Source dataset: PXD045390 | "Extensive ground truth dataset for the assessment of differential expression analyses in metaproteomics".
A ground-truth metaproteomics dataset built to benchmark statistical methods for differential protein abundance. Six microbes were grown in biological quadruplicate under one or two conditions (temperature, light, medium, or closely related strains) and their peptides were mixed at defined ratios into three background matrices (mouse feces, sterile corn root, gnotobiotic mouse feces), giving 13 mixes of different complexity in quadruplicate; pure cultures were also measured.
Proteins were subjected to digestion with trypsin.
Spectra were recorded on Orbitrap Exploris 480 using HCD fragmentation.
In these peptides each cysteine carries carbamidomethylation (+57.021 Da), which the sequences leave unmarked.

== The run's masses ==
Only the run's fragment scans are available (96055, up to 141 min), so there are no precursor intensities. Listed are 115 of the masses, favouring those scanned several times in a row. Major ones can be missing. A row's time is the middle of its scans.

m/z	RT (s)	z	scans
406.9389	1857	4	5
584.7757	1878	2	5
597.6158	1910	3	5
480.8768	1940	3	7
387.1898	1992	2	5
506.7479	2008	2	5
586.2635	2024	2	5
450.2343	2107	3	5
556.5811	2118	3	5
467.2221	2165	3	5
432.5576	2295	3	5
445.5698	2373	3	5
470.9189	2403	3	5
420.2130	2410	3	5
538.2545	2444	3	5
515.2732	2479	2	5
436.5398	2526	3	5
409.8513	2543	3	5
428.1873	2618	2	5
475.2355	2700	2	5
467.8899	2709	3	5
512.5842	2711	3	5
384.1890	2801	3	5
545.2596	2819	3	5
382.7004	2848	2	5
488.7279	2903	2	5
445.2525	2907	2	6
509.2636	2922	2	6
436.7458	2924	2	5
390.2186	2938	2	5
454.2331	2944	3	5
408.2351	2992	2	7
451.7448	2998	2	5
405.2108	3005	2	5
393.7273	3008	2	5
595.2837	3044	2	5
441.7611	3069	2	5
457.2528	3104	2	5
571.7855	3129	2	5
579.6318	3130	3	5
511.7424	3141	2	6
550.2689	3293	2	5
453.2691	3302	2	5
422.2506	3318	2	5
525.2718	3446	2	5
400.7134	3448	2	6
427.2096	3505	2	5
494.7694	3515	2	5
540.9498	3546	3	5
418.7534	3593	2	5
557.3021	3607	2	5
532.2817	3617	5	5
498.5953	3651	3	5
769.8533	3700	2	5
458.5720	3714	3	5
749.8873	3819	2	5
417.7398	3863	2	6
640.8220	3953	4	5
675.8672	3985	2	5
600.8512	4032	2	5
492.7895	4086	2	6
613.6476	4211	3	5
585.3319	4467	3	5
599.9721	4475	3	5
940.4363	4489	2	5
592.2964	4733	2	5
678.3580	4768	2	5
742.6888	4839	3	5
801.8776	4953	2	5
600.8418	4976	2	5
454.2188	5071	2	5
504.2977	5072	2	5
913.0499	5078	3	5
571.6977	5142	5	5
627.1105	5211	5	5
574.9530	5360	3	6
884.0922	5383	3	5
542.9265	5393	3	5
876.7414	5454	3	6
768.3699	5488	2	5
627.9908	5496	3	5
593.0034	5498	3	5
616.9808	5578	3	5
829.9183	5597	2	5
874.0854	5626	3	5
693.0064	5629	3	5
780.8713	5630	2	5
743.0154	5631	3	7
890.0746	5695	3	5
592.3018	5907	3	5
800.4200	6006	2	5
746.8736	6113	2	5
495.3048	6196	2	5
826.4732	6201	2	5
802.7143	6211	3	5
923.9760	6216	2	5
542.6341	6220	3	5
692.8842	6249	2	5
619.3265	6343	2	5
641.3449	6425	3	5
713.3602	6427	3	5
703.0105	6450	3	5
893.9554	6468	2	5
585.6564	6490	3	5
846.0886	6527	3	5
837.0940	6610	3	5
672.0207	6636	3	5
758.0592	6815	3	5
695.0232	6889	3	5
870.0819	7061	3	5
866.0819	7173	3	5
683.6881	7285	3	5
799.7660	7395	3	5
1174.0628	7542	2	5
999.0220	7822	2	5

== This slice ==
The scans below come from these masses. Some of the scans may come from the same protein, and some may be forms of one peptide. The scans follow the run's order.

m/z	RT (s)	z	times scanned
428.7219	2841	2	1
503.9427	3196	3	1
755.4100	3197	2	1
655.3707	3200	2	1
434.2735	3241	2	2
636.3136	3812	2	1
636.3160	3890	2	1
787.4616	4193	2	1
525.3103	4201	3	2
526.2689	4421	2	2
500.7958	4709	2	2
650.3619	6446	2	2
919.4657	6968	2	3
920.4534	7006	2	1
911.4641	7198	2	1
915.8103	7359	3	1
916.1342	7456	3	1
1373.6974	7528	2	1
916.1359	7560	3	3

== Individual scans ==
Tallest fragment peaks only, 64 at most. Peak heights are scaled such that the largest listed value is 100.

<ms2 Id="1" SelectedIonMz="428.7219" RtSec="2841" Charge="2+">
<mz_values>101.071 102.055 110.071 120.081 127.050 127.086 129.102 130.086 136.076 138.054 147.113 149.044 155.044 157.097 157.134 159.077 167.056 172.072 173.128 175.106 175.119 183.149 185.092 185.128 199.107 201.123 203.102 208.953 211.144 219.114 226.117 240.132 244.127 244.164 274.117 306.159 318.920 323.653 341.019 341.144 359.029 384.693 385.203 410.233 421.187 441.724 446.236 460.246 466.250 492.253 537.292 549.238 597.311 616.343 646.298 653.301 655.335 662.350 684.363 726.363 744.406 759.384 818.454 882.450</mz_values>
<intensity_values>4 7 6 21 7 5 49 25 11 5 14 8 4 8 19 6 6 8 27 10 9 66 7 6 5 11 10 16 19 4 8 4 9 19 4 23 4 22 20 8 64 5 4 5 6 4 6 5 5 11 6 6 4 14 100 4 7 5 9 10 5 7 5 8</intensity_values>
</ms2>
Assigned peaks: {"y1": 175.12, "y2": 306.16, "y3": 421.19, "y5": 646.30, "y5^2": 323.65, "y6": 759.38, "b2": 211.14, "a2": 183.15, "int. PQD": 341.14, "immonium Q": 101.07}
Proposed peptide: PLPQDMR
Estimated confidence: 0.99

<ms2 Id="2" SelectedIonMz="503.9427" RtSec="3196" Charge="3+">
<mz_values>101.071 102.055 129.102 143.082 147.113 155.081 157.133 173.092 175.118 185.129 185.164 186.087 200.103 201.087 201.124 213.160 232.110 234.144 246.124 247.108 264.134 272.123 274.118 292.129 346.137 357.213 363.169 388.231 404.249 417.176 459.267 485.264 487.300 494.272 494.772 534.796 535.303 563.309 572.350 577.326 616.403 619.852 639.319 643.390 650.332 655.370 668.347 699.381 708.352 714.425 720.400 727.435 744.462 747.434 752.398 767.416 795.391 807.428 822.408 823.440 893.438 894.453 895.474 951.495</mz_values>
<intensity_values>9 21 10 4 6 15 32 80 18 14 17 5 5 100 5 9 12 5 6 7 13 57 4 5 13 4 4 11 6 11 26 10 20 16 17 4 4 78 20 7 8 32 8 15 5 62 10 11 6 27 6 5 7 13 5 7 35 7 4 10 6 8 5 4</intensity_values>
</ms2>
Assigned peaks: {"y1": 175.12, "y4": 487.30, "y6": 699.38, "y8^2": 485.26, "y9^2": 534.80, "y10^2": 563.31, "y11^2": 619.85, "y12^2": 655.37, "b2": 201.09, "b3": 272.12, "b13^2": 668.35, "a2": 173.09, "int. AI-28": 157.13, "int. AI": 185.13, "immonium Q": 101.07, "immonium E": 102.06}
Proposed peptide: AEAIGVNRPDIAQR
Estimated confidence: 0.99
Likely interfering peptide: AAGRPAGSVQLVAVSK (3+), giving b2 143.08, y1 147.11, b3 200.10, y2 234.14, y4 404.25, y6 616.40, y7 744.46, b9 767.42, b10 895.47

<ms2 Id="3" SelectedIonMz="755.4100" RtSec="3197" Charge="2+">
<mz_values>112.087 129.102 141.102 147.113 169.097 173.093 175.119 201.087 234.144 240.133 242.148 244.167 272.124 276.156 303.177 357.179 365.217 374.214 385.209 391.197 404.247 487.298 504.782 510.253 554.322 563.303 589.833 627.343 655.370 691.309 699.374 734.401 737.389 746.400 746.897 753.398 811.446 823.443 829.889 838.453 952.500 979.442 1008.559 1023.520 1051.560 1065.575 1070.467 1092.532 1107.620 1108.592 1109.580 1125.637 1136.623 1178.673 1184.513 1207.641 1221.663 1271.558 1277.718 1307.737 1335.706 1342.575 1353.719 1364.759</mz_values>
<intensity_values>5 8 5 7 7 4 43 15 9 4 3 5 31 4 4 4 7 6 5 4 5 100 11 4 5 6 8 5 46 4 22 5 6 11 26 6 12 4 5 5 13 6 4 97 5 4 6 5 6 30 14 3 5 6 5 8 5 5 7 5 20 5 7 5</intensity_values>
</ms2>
The same neutral mass as scan 2, at another charge and at about the same time. Recurring here: that scan's b2, b3, y1, y4, y6, y10^2 and y12^2.
Assigned peaks: {"y1": 175.12, "y2": 303.18, "y3": 374.21, "y4": 487.30, "y6": 699.37, "y10^2": 563.30, "y12^2": 655.37, "b2": 201.09, "b3": 272.12, "b4": 385.21, "b8": 811.45, "b10": 1023.52, "b12": 1207.64, "b13": 1335.71, "y7-17": 838.45, "y8-17": 952.50, "y9-17": 1051.56, "y10-17": 1108.59, "y11-17": 1221.66, "a2": 173.09, "precursor-18^2": 746.40, "precursor-17^2": 746.90, "int. AIG": 242.15, "immonium R-17": 112.09}
Proposed peptide: AEAIGVNRPDIAQR
Estimated confidence: 0.99
Likely interfering peptide: AAGRPAGSVQLVAVSK (2+), giving y1 147.11, y2 234.14, y4 404.25, b11 1008.56, b12 1107.62, b15 1364.76

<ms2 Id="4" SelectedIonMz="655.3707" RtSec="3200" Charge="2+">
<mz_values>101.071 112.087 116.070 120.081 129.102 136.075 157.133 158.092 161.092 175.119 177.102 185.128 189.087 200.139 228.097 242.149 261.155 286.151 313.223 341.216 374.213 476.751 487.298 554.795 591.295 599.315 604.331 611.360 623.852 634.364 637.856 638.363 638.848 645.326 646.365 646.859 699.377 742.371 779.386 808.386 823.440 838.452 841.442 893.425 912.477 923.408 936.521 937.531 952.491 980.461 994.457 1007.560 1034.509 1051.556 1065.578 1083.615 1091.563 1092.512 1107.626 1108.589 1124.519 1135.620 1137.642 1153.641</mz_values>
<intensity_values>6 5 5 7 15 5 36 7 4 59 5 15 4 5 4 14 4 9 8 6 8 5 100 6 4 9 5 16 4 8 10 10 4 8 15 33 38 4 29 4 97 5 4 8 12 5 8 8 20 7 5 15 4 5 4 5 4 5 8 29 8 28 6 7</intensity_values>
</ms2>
Against scan 3, the neutral mass is about 200.08 Da lighter. Recurring here: scan 3's y1, y3, y4 and y6. Moved by the same mass: that scan's b4 to 185.13 (b2 here), b8 to 611.36 (b6 here), b10 to 823.44 (b8 here), b12 to 1007.56 (b10 here), b13 to 1135.62 (b11 here).
Assigned peaks: {"y1": 175.12, "y3": 374.21, "y4": 487.30, "y6": 699.38, "b2": 185.13, "b3": 242.15, "b4": 341.22, "b6": 611.36, "b8": 823.44, "b9": 936.52, "b10": 1007.56, "b11": 1135.62, "y1-17": 158.09, "y2-17": 286.15, "y7-17": 838.45, "y8-17": 952.49, "y8-17^2": 476.75, "y9-17": 1051.56, "y10-17": 1108.59, "y10-17^2": 554.80, "a2": 157.13, "a4": 313.22, "a11": 1107.63, "precursor-18^2": 646.37, "precursor-17^2": 646.86, "immonium Q": 101.07, "immonium R-17": 112.09, "b9+i": 937.53}
Proposed peptide: AIGVNRPDIAQR
Estimated confidence: 0.99

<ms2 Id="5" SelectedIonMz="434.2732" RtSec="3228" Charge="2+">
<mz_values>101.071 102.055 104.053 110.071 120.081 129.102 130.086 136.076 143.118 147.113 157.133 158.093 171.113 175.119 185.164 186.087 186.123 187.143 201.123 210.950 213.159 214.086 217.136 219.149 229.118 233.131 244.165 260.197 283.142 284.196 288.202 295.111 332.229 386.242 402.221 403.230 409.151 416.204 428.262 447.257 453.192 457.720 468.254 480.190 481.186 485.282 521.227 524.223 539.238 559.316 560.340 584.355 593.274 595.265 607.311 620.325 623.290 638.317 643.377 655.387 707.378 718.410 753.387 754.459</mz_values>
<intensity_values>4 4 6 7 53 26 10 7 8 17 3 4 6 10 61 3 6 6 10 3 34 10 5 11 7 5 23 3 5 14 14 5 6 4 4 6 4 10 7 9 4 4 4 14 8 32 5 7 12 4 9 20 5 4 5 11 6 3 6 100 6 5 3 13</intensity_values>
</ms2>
Assigned peaks: {"y1": 175.12, "y4": 428.26, "y5": 485.28, "y6": 584.36, "y7": 655.39, "y8": 754.46, "b2": 213.16, "b3": 284.20, "y1-17": 158.09, "y5-17": 468.25, "a2": 185.16, "int. VA-28": 143.12, "int. VA": 171.11}
Proposed peptide: IVAVGPGVR
Estimated confidence: 0.95
Likely interfering peptide: FM[Oxidation]NAIM[Oxidation]LDGKK (3+), giving y1 147.11, b2 295.11, y3 332.23, b3 409.15, y4 447.26, b4 480.19, y5 560.34, b5 593.27, y6 707.38

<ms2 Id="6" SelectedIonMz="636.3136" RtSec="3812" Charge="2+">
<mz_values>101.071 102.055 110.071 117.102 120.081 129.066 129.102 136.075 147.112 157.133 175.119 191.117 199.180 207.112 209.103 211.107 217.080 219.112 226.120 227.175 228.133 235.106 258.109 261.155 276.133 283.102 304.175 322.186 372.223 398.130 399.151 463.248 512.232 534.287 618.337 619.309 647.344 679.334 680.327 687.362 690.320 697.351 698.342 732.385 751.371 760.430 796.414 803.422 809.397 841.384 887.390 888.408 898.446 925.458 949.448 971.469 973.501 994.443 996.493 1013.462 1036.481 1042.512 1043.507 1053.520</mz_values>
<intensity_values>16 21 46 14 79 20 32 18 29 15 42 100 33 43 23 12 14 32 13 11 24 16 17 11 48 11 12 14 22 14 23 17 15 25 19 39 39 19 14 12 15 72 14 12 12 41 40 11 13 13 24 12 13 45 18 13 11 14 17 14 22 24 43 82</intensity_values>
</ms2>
Assigned peaks: {"y1": 147.11, "y5": 463.25, "y6": 534.29, "y7": 697.35, "y8": 796.41, "y9": 925.46, "y10": 996.49, "y11": 1053.52, "b2": 219.11, "b3": 276.13, "y1-18": 129.10, "y7-18": 679.33, "y7-17": 680.33, "y11-17": 1036.48, "a2": 191.12, "int. GA-28": 101.07, "int. GA": 129.07, "int. YA-28": 207.11, "int. YA": 235.11, "int. GAE": 258.11, "immonium E": 102.06, "immonium F": 120.08, "immonium Y": 136.08}
Proposed peptide: AFGAEVYATAGSK
Estimated confidence: 0.99

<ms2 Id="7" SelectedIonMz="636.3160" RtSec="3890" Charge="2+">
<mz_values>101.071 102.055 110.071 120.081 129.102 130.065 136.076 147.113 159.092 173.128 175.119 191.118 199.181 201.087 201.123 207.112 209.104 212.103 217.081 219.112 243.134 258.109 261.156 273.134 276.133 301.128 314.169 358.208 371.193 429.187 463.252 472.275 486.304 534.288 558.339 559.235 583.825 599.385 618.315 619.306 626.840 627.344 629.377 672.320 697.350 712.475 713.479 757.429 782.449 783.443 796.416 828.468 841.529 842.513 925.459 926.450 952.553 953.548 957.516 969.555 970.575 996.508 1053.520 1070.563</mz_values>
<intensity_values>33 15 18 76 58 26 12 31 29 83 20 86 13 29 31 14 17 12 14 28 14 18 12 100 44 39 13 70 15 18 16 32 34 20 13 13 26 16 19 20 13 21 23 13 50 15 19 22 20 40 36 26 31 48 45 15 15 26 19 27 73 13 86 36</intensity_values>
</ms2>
Same precursor as scan 6. Recurring here: scan 6's b3, y1, y5, y6, y7, y8, y9 and y11.
Assigned peaks: {"y1": 147.11, "y5": 463.25, "y6": 534.29, "y7": 697.35, "y8": 796.42, "y9": 925.46, "y11": 1053.52, "b2": 219.11, "b3": 276.13, "y1-18": 129.10, "a2": 191.12, "int. GAE": 258.11, "immonium E": 102.06, "immonium F": 120.08, "immonium Y": 136.08}
Proposed peptide: AFGAEVYATAGSK
Estimated confidence: 0.99
Likely interfering peptide: NWQELIKPNK (2+), giving y2 261.16, b2 301.13, y3 358.21, b3 429.19, y4 486.30, y5 599.39, y6 712.48

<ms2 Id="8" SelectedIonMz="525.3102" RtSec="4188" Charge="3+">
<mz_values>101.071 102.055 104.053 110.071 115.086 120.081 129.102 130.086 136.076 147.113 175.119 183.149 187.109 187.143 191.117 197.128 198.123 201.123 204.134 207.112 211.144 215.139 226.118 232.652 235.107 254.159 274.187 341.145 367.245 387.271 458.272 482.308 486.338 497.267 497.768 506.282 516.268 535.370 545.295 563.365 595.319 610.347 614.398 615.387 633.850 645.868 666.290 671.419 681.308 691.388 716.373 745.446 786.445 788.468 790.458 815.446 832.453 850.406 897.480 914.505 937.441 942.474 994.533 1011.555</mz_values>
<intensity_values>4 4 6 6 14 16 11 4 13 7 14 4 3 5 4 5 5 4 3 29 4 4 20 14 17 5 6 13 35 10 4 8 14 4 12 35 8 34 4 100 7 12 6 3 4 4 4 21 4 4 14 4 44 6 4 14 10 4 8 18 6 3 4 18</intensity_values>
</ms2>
Assigned peaks: {"y1": 175.12, "y2": 274.19, "y3": 387.27, "y4": 486.34, "y5": 614.40, "y6": 671.42, "y7": 786.45, "y8": 914.51, "y9": 1011.56, "y9^2": 506.28, "b2": 254.16, "b3": 367.25, "b4^2": 232.65, "b5": 563.37, "y8-17": 897.48, "y9-17": 994.53, "y9-17^2": 497.77, "a5": 535.37, "int. PL-28": 183.15, "int. PV": 197.13, "int. PQ-28": 198.12, "int. PL": 211.14, "int. PQ": 226.12, "int. PQD": 341.15, "immonium Q": 101.07}
Proposed peptide: RPLPVPQDGQVLVR
Estimated confidence: 0.99

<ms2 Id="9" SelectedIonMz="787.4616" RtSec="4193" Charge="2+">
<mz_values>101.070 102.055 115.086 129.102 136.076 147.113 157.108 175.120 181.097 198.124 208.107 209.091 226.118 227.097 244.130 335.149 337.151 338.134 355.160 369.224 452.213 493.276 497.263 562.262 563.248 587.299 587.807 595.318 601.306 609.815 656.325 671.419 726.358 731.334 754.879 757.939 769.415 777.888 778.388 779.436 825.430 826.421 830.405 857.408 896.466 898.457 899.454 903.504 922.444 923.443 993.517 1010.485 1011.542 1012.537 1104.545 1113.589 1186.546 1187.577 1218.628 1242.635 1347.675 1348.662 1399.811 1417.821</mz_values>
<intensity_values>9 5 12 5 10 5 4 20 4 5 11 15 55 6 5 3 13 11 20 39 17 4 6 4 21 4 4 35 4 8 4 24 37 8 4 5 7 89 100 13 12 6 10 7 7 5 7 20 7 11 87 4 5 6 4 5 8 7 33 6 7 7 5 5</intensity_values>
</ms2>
Assigned peaks: {"y1": 175.12, "y6": 671.42, "y13": 1417.82, "b8": 903.50, "b13": 1399.81, "y1-18": 157.11, "y7-17": 769.42, "immonium Q": 101.07}
Proposed peptide: RPLPVPQDGQVLVR
Estimated confidence: 0.90
Likely interfering peptide: QPEPQPAVMPEPPR (2+), giving b2 226.12, b3 355.16, y3 369.22, b4 452.21, y5 595.32, y6 726.36, y7 825.43, y8 896.47, y9 993.52, y11 1218.63, y12 1347.68

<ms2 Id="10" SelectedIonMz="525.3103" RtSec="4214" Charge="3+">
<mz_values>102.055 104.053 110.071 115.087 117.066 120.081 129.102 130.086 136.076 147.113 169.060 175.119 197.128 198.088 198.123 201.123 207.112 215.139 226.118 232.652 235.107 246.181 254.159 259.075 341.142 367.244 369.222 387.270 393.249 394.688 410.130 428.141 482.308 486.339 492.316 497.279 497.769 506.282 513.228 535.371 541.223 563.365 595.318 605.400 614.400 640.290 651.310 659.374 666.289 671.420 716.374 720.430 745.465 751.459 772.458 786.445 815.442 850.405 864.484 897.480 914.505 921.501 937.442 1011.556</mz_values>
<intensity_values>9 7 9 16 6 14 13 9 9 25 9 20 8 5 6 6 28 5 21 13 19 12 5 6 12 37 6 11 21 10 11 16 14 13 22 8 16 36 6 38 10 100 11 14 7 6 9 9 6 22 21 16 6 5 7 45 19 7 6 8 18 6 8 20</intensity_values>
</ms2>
Same precursor as scan 8 and at about the same time. Shared peaks include that scan's y3, y4, y5, y6, y7, y8, y9 and y9^2.
Assigned peaks: {"y1": 175.12, "y3": 387.27, "y4": 486.34, "y5": 614.40, "y6": 671.42, "y7": 786.45, "y8": 914.51, "y9": 1011.56, "y9^2": 506.28, "b2": 254.16, "b3": 367.24, "b4^2": 232.65, "b5": 563.37, "y8-17": 897.48, "y9-18^2": 497.28, "y9-17^2": 497.77, "a5": 535.37, "int. PV": 197.13, "int. PQ-28": 198.12, "int. PQ": 226.12, "int. PQD": 341.14}
Proposed peptide: RPLPVPQDGQVLVR
Estimated confidence: 0.99
Likely interfering peptide: EGGSDIVFVK (2+), giving y1 147.11, y2 246.18, y3 393.25, y4 492.32, y5 605.40, y6 720.43, y8 864.48, y9 921.50

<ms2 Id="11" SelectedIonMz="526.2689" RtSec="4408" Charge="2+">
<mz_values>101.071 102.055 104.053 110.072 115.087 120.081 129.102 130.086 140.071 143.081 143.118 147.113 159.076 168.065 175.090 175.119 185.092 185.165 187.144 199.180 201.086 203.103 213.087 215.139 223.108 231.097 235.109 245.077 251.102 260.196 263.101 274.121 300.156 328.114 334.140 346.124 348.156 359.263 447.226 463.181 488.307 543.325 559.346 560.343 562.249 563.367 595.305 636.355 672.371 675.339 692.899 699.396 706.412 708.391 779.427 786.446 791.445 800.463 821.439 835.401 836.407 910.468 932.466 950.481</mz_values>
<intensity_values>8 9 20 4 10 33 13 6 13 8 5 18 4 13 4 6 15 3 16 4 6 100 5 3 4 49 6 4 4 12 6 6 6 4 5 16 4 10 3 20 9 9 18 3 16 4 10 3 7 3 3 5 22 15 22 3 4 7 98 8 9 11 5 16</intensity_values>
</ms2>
Assigned peaks: {"y1": 147.11, "y2": 260.20, "y3": 359.26, "y4": 488.31, "y5": 559.35, "y6": 706.41, "y7": 821.44, "y8": 950.48, "b2": 231.10, "b3": 346.12, "y1-18": 129.10, "y1-17": 130.09, "y8-18": 932.47, "b2-18": 213.09, "b3-18": 328.11, "a2": 203.10, "int. AE": 201.09, "int. DF-28": 235.11, "int. ED": 245.08, "int. DF": 263.10, "int. AEV": 300.16, "int. DFA": 334.14, "int. FAE": 348.16, "int. FAEV": 447.23, "int. EDFA": 463.18, "immonium E": 102.06, "immonium F": 120.08}
Proposed peptide: TEDFAEVIK
Estimated confidence: 0.99
Likely interfering peptide: AAMALAETFK (2+), giving b2 143.08, b3 274.12, y5 595.31, y6 708.39, y7 779.43, y8 910.47

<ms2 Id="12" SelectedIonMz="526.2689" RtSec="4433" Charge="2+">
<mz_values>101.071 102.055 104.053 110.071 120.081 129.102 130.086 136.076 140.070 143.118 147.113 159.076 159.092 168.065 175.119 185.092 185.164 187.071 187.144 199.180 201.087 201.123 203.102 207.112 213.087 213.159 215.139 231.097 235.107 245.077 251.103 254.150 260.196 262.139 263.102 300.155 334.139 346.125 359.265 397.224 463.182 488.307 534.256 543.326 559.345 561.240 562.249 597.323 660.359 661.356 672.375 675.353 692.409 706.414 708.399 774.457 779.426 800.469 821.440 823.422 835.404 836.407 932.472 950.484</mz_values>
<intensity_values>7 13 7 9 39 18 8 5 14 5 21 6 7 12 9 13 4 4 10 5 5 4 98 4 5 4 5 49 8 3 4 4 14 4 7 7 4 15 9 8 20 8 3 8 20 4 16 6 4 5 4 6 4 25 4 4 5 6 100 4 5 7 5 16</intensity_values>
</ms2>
The same precursor as scan 11 and at about the same time. The peaks in common include that scan's y1, y2, y3, y4, y5, y6, y7 and y8.
Assigned peaks: {"y1": 147.11, "y2": 260.20, "y3": 359.27, "y4": 488.31, "y5": 559.35, "y6": 706.41, "y7": 821.44, "y8": 950.48, "b2": 231.10, "b3": 346.13, "y1-18": 129.10, "y1-17": 130.09, "y8-18": 932.47, "b2-18": 213.09, "a2": 203.10, "int. VI-28": 185.16, "int. AE": 201.09, "int. VI": 213.16, "int. DF-28": 235.11, "int. ED": 245.08, "int. DF": 263.10, "int. AEV": 300.16, "int. DFA": 334.14, "int. EDFA": 463.18, "immonium E": 102.06, "immonium F": 120.08}
Proposed peptide: TEDFAEVIK
Estimated confidence: 0.99

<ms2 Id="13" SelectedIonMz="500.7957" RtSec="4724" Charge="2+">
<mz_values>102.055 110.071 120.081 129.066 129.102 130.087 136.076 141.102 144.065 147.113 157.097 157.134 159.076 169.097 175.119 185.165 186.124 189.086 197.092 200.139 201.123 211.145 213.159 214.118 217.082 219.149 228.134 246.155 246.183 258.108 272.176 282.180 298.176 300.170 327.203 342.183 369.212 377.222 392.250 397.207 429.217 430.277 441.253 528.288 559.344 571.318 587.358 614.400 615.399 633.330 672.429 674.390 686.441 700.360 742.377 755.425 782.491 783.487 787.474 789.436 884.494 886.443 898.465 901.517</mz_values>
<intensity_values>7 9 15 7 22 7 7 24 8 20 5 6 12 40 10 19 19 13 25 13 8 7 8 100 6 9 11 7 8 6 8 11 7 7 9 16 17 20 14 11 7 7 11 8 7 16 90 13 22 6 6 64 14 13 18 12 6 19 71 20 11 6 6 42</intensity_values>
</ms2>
Assigned peaks: {"y1": 147.11, "y2": 246.18, "y3": 377.22, "y5": 587.36, "y6": 674.39, "y7": 787.47, "y8": 901.52, "b2": 214.12, "b3": 327.20, "y1-18": 129.10, "y1-17": 130.09, "y8-17": 884.49, "b2-17": 197.09, "b4-17": 397.21, "a2": 186.12, "int. NL-28": 200.14, "int. LS": 201.12, "int. PI": 211.15, "int. NL": 228.13, "int. LSP": 298.18, "int. PIM": 342.18, "int. SPIM": 429.22, "int. PIMV": 441.25}
Proposed peptide: VNLSPIMVK
Estimated confidence: 0.99

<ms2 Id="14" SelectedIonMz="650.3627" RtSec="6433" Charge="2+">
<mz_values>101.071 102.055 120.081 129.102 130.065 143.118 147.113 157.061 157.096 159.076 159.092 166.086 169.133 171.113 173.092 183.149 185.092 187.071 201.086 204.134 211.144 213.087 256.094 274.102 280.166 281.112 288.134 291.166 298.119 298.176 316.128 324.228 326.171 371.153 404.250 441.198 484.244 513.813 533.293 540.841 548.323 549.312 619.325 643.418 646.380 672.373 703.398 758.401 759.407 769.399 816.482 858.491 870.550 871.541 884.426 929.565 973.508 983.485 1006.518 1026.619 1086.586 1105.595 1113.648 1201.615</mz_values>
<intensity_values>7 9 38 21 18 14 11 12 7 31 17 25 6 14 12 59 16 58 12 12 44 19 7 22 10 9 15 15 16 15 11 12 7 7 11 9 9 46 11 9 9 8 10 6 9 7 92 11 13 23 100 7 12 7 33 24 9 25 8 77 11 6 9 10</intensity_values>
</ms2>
Assigned peaks: {"y1": 147.11, "y2": 204.13, "y3": 291.17, "y4": 404.25, "y5": 533.29, "y6": 646.38, "y7": 703.40, "y8": 816.48, "y9": 929.57, "y10": 1026.62, "y10^2": 513.81, "y11": 1113.65, "b2": 187.07, "b3": 274.10, "b4": 371.15, "b5": 484.24, "y1-18": 129.10, "y11-18^2": 548.32, "b3-18": 256.09, "a2": 159.08, "int. LG-28": 143.12, "int. SP-28": 157.10, "int. LG": 171.11, "int. PI-28": 183.15, "int. SP": 185.09, "int. PI": 211.14, "int. SPI-18": 280.17, "int. SPI": 298.18, "int. PIL": 324.23, "immonium E": 102.06}
Proposed peptide: DASPILGLELSGK
Estimated confidence: 0.99

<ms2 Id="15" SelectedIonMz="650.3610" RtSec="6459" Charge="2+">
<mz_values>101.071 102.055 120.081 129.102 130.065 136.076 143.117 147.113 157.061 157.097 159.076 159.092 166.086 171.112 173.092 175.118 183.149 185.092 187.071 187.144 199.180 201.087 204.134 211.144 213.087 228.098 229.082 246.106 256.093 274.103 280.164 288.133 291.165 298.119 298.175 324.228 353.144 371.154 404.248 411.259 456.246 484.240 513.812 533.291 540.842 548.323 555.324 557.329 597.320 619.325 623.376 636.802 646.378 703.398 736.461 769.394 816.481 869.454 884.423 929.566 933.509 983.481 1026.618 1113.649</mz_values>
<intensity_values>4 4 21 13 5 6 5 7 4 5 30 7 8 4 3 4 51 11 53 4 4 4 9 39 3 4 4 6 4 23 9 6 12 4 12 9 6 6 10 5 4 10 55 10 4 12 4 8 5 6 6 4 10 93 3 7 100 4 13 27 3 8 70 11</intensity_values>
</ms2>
The same precursor as scan 14 and at about the same time. Shared peaks include that scan's y5, y6, y7, y8, y9, y10, y10^2 and y11.
Assigned peaks: {"y1": 147.11, "y2": 204.13, "y3": 291.17, "y4": 404.25, "y5": 533.29, "y6": 646.38, "y7": 703.40, "y8": 816.48, "y9": 929.57, "y10": 1026.62, "y10^2": 513.81, "y11": 1113.65, "y11^2": 557.33, "b2": 187.07, "b3": 274.10, "b4": 371.15, "b5": 484.24, "b6": 597.32, "y1-18": 129.10, "y11-18^2": 548.32, "b3-18": 256.09, "b4-18": 353.14, "a2": 159.08, "a3": 246.11, "a5": 456.25, "int. LG-28": 143.12, "int. SP-28": 157.10, "int. LG": 171.11, "int. PI-28": 183.15, "int. SP": 185.09, "int. PI": 211.14, "int. SPI-18": 280.16, "int. SPI": 298.18, "int. PIL": 324.23, "int. SPIL": 411.26, "int. PILGLE": 623.38, "immonium E": 102.06}
Proposed peptide: DASPILGLELSGK
Estimated confidence: 0.99

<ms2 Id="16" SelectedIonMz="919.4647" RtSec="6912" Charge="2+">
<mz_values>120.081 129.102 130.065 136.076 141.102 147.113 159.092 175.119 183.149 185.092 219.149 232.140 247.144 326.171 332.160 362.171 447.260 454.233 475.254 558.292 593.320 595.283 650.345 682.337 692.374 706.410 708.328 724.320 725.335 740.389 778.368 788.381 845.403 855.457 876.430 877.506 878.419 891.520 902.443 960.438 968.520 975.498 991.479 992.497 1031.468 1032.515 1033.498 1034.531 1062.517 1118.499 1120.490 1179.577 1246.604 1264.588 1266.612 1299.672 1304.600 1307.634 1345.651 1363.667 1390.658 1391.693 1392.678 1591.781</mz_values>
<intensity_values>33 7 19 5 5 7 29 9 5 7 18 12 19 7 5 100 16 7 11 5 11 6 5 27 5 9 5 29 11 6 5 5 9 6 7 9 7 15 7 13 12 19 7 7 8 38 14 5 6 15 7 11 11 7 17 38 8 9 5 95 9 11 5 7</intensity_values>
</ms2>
Assigned peaks: {"y1": 175.12, "y2": 232.14, "y6": 692.37, "y9": 975.50, "y10": 1032.52, "y11": 1179.58, "y12": 1266.61, "y13": 1363.67, "y13^2": 682.34, "y15": 1591.78, "b2": 247.14, "b3": 362.17, "b4": 475.25, "y10-64": 968.52, "y13-64": 1299.67, "y13-18": 1345.65, "b9-18": 902.44, "a2": 219.15, "a4": 447.26, "int. PS": 185.09, "int. DLP": 326.17, "int. PSF": 332.16, "immonium F": 120.08}
Proposed peptide: FVDLPSFGGPEVM[Oxidation]TIGR
Estimated confidence: 0.99

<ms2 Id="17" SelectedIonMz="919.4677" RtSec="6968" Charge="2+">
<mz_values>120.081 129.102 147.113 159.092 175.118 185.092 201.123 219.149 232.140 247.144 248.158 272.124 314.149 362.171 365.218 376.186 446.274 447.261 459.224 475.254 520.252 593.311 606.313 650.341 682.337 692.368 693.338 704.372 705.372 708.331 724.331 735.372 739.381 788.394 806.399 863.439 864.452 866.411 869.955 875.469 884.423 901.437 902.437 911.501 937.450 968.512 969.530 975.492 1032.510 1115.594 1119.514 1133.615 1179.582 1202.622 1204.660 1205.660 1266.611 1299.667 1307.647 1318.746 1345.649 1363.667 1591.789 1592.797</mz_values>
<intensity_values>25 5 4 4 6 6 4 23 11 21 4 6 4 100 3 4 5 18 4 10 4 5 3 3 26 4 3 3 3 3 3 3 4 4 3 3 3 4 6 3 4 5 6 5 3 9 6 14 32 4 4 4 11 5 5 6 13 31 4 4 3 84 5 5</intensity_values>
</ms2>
Same precursor as scan 16. Recurring here: that scan's y6, y9, y10, y11, y12, y13, y13^2 and y15.
Assigned peaks: {"y1": 175.12, "y2": 232.14, "y4": 446.27, "y5": 593.31, "y6": 692.37, "y9": 975.49, "y10": 1032.51, "y11": 1179.58, "y12": 1266.61, "y13": 1363.67, "y13^2": 682.34, "y15": 1591.79, "b2": 247.14, "b3": 362.17, "b4": 475.25, "b7": 806.40, "b8": 863.44, "y8-17": 901.44, "y10-64": 968.51, "y12-64": 1202.62, "y13-64": 1299.67, "y13-18": 1345.65, "y13-64^2": 650.34, "b7-18": 788.39, "b9-18": 902.44, "a2": 219.15, "a4": 447.26, "int. PS": 185.09, "immonium F": 120.08, "y15+i": 1592.80}
Proposed peptide: FVDLPSFGGPEVM[Oxidation]TIGR
Estimated confidence: 0.90

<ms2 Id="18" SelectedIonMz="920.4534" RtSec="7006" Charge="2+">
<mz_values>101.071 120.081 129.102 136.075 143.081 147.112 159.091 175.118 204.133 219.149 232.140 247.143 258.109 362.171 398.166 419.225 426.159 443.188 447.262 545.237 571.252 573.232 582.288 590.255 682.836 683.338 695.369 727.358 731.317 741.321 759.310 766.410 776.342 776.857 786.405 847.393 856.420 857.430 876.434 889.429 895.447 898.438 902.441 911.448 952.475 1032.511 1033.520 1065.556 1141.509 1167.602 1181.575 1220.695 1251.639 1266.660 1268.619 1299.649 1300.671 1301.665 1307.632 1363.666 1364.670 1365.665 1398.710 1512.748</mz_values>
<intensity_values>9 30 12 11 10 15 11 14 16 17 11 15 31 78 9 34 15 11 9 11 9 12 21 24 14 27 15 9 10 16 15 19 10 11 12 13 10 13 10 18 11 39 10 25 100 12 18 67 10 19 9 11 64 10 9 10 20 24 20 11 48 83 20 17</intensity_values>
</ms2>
Assigned peaks: {"y1": 147.11, "y2": 204.13, "y11": 1181.58, "y12": 1268.62, "y13": 1365.67, "y13^2": 683.34, "b2": 247.14, "b3": 362.17, "y1-18": 129.10, "y11-18^2": 582.29, "y13-64": 1301.67, "b9-18": 902.44, "a2": 219.15, "precursor-18^2": 911.45, "immonium F": 120.08}
Proposed peptide: FVDLPSFGGPEVM[Oxidation]MIGK
Estimated confidence: 0.50
Other possibilities: FVDLPSFGGPEVMM[Oxidation]IGK (0.40)
Likely interfering peptide: AADANFWLGEALYSQGK (2+), giving b2 143.08, b3 258.11, y4 419.23, b5 443.19, b6 590.26, y6 695.37, y7 766.41, b7 776.34, y8 895.45, y9 952.48, y10 1065.56, y11 1251.64, y12 1398.71, y13 1512.75

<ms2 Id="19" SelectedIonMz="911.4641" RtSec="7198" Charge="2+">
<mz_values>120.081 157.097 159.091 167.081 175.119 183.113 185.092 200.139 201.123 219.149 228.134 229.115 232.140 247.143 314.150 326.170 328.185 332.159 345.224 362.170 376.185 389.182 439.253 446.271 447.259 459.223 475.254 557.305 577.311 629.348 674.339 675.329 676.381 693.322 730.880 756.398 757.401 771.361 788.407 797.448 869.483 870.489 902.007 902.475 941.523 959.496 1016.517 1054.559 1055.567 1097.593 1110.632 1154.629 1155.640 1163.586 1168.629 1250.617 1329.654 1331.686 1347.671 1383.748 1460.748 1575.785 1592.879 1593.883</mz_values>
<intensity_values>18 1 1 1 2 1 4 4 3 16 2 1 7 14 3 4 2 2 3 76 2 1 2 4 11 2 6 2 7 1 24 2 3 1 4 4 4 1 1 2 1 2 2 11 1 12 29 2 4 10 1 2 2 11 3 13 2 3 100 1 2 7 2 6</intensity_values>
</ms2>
Against scan 16, the neutral mass is about 16.00 Da lighter. Recurring here: scan 16's b2, b3, b4, y1 and y2. Moved by the same mass: scan 16's y6 to 676.38, y9 to 959.50, y10 to 1016.52, y11 to 1163.59, y12 to 1250.62.
Assigned peaks: {"y1": 175.12, "y2": 232.14, "y3": 345.22, "y4": 446.27, "y5": 577.31, "y6": 676.38, "y8": 902.48, "y9": 959.50, "y10": 1016.52, "y11": 1163.59, "y12": 1250.62, "y13": 1347.67, "y13^2": 674.34, "y14": 1460.75, "y14^2": 730.88, "y15": 1575.79, "b2": 247.14, "b3": 362.17, "b4": 475.25, "y13-18": 1329.65, "a2": 219.15, "a4": 447.26, "int. PS-28": 157.10, "int. PS-18": 167.08, "int. PS": 185.09, "int. PSF-18": 314.15, "int. DLP": 326.17, "int. VDL": 328.19, "int. PSF": 332.16, "int. PSFG": 389.18, "immonium F": 120.08}
Proposed peptide: FVDLPSFGGPEVMTIGR
Estimated confidence: 0.99
Likely interfering peptide: QVPLDLVNAIGAAPDIGR (2+), giving b2 228.13, y5 557.31, y8 756.40, y9 869.48, y11 1054.56

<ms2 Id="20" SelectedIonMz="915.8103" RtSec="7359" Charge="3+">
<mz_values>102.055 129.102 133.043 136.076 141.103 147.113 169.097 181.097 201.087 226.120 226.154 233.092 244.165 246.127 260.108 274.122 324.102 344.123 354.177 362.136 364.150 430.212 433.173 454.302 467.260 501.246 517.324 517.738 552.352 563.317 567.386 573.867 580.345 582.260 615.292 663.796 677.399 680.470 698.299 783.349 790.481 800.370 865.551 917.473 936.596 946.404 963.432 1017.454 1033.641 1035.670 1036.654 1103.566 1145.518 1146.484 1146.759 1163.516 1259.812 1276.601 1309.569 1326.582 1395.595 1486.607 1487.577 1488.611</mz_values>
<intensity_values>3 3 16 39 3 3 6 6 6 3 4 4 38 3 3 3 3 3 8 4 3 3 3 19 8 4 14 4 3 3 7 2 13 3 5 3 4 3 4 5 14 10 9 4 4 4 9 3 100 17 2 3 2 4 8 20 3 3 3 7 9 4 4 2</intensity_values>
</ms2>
Assigned peaks: {"y1": 147.11, "y2": 244.17, "y4": 454.30, "y5": 567.39, "y6": 680.47, "y8": 865.55, "y9": 936.60, "y10": 1033.64, "y10^2": 517.32, "y11^2": 573.87, "y12": 1259.81, "b2": 260.11, "b4": 430.21, "b5": 501.25, "b6": 615.29, "b9": 800.37, "b10": 963.43, "b12": 1163.52, "b13": 1326.58, "b14": 1486.61, "y1-18": 129.10, "y2-18": 226.15, "b9-17": 783.35, "b10-17": 946.40, "b11-17": 1017.45, "b12-17": 1146.48, "int. PA-28": 141.10, "int. PA": 169.10, "int. AE": 201.09, "int. PAG": 226.12, "int. CL-28": 246.13, "int. CL": 274.12, "int. YC": 324.10, "int. PAGQ": 354.18, "int. YAE": 364.15, "int. PAGQI": 467.26, "int. PAGQIL": 580.35, "immonium E": 102.06, "immonium C(cam)": 133.04, "immonium Y": 136.08}
Proposed peptide: VCGLANGGAYAEYCLLPAGQILPIPK
Estimated confidence: 0.99

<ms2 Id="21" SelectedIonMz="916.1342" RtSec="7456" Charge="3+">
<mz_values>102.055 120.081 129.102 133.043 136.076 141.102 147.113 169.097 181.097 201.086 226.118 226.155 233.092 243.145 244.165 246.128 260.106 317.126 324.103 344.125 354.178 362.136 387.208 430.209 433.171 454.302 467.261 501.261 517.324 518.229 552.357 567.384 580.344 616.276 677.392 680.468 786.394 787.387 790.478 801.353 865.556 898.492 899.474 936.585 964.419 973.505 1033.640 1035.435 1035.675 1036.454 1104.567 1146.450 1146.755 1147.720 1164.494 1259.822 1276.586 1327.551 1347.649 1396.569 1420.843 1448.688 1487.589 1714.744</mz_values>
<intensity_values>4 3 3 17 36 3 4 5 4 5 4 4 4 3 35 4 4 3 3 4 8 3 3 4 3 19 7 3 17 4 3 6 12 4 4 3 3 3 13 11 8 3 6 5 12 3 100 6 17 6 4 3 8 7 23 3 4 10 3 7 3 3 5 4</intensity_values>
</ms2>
Against scan 20, this peptide measures about 0.97 Da heavier. Recurring here: scan 20's y2, y4, y5, y6, y8, y9, y10 and y10^2. Moved by the same mass: that scan's b6 to 616.28, b9 to 801.35, b10 to 964.42, b12 to 1164.49, b13 to 1327.55.
Assigned peaks: {"y1": 147.11, "y2": 244.17, "y4": 454.30, "y5": 567.38, "y6": 680.47, "y8": 865.56, "y9": 936.59, "y10": 1033.64, "y10^2": 517.32, "b2": 260.11, "b3": 317.13, "b4": 430.21, "b6": 616.28, "b9": 801.35, "b10": 964.42, "b12": 1164.49, "b13": 1327.55, "b14": 1487.59, "y1-18": 129.10, "y2-18": 226.16, "int. PA-28": 141.10, "int. PA": 169.10, "int. AE": 201.09, "int. PAG": 226.12, "int. YC": 324.10, "int. PAGQ": 354.18, "int. CLL": 387.21, "int. PAGQI": 467.26, "int. PAGQIL": 580.34, "immonium E": 102.06, "immonium C(cam)": 133.04, "immonium Y": 136.08}
Proposed peptide: VCGLAN[Deamidated]GGAYAEYCLLPAGQILPIPK
Estimated confidence: 0.98

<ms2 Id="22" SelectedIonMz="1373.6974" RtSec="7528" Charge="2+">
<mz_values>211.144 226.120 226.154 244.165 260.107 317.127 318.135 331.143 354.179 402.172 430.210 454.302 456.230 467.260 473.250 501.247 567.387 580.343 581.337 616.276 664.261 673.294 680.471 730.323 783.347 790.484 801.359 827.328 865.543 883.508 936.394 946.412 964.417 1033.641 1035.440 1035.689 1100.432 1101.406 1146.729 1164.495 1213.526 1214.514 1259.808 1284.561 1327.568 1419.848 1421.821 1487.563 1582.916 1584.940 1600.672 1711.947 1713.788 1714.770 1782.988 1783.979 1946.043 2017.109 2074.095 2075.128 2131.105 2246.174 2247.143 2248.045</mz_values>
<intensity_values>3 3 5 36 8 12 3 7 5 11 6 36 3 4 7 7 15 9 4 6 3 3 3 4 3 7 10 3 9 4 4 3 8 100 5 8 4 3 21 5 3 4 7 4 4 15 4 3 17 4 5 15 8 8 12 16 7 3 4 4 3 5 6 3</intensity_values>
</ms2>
Same neutral mass as scan 21, at another charge. Recurring here: scan 21's b13, b14, y2, y4, y5, y6, y8 and y10.
Assigned peaks: {"y2": 244.17, "y4": 454.30, "y5": 567.39, "y6": 680.47, "y8": 865.54, "y10": 1033.64, "y11": 1146.73, "y12": 1259.81, "y13": 1419.85, "y14": 1582.92, "y15": 1711.95, "y16": 1782.99, "y17": 1946.04, "y18": 2017.11, "y19": 2074.10, "y20": 2131.11, "y21": 2246.17, "b2": 260.11, "b3": 317.13, "b4": 430.21, "b5": 501.25, "b6": 616.28, "b7": 673.29, "b8": 730.32, "b9": 801.36, "b10": 964.42, "b11": 1035.44, "b12": 1164.50, "b13": 1327.57, "b14": 1487.56, "b15": 1600.67, "b16": 1713.79, "y2-18": 226.15, "b9-18": 783.35, "b10-18": 946.41, "a5": 473.25, "int. LP": 211.14, "int. PAG": 226.12, "int. CGL": 331.14, "int. PAGQ": 354.18, "int. PAGQI": 467.26, "int. PAGQIL": 580.34, "y16+i": 1783.98}
Proposed peptide: VCGLAN[Deamidated]GGAYAEYCLLPAGQILPIPK
Estimated confidence: 0.99

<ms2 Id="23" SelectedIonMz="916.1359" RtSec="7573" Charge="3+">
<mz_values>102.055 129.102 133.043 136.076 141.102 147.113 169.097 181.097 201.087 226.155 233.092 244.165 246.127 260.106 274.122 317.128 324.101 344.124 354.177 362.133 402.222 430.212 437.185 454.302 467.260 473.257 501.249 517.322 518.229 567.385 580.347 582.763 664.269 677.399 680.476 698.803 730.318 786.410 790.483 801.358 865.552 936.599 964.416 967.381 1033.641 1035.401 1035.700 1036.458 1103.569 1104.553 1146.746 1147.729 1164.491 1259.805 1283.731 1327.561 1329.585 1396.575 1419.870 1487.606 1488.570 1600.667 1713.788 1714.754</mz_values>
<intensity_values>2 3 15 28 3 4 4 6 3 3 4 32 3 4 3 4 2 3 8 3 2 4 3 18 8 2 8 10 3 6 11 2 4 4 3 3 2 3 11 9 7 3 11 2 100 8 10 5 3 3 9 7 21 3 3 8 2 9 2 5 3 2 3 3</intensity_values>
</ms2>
Same precursor as scan 21, but 2 min later. Recurring here: that scan's y2, y4, y5, y6, y8, y9, y10 and y10^2.
Assigned peaks: {"y1": 147.11, "y2": 244.17, "y4": 454.30, "y5": 567.39, "y6": 680.48, "y8": 865.55, "y9": 936.60, "y10": 1033.64, "y10^2": 517.32, "y12": 1259.81, "b2": 260.11, "b3": 317.13, "b4": 430.21, "b5": 501.25, "b8": 730.32, "b9": 801.36, "b10": 964.42, "b12": 1164.49, "b13": 1327.56, "b14": 1487.61, "b15": 1600.67, "y1-18": 129.10, "y2-18": 226.16, "a5": 473.26, "int. PA-28": 141.10, "int. PA": 169.10, "int. AE": 201.09, "int. CL-28": 246.13, "int. CL": 274.12, "int. YC": 324.10, "int. PAGQ": 354.18, "int. YCL": 437.19, "int. PAGQI": 467.26, "int. PAGQIL": 580.35, "immonium E": 102.06, "immonium C(cam)": 133.04, "immonium Y": 136.08}
Proposed peptide: VCGLAN[Deamidated]GGAYAEYCLLPAGQILPIPK
Estimated confidence: 0.95

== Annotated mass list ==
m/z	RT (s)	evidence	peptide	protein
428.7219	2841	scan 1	PLPQDMR	Quinone oxidoreductase (Q1MJT8)
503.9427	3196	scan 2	AEAIGVNRPDIAQR	Quinone oxidoreductase (Q1MJT8)
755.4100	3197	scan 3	AEAIGVNRPDIAQR	Quinone oxidoreductase (Q1MJT8)
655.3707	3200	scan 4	AIGVNRPDIAQR	Quinone oxidoreductase (Q1MJT8)
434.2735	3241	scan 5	IVAVGPGVR	Quinone oxidoreductase (Q1MJT8)
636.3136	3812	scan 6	AFGAEVYATAGSK	Quinone oxidoreductase (Q1MJT8)
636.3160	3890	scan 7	AFGAEVYATAGSK	Quinone oxidoreductase (Q1MJT8)
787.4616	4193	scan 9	RPLPVPQDGQVLVR	Quinone oxidoreductase (Q1MJT8)
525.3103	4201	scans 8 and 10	RPLPVPQDGQVLVR	Quinone oxidoreductase (Q1MJT8)
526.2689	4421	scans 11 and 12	TEDFAEVIK	Quinone oxidoreductase (Q1MJT8)
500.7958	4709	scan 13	VNLSPIMVK	Quinone oxidoreductase (Q1MJT8)
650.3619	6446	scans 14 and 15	DASPILGLELSGK	Quinone oxidoreductase (Q1MJT8)
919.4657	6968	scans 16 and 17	FVDLPSFGGPEVM[Oxidation]TIGR	Quinone oxidoreductase (Q1MJT8)
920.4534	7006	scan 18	FVDLPSFGGPEVM[Oxidation]MIGK (site uncertain)	a variant or close relative of Quinone oxidoreductase (Q1MJT8)
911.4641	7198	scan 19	FVDLPSFGGPEVMTIGR	Quinone oxidoreductase (Q1MJT8)
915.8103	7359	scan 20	VCGLANGGAYAEYCLLPAGQILPIPK	Quinone oxidoreductase (Q1MJT8)
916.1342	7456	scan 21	VCGLAN[Deamidated]GGAYAEYCLLPAGQILPIPK	Quinone oxidoreductase (Q1MJT8)
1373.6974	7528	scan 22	VCGLAN[Deamidated]GGAYAEYCLLPAGQILPIPK	Quinone oxidoreductase (Q1MJT8)
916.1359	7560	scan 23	VCGLAN[Deamidated]GGAYAEYCLLPAGQILPIPK	Quinone oxidoreductase (Q1MJT8)

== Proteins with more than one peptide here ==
- Scans 1, 2, 3, 4, 5, 6, 7, 8, 9, 10, 11, 12, 13, 14, 15, 16, 17, 18, 19, 20, 21, 22 and 23: 12 peptides of Quinone oxidoreductase (RL1276, Q1MJT8, Rhizobium johnstonii) or of its close relatives.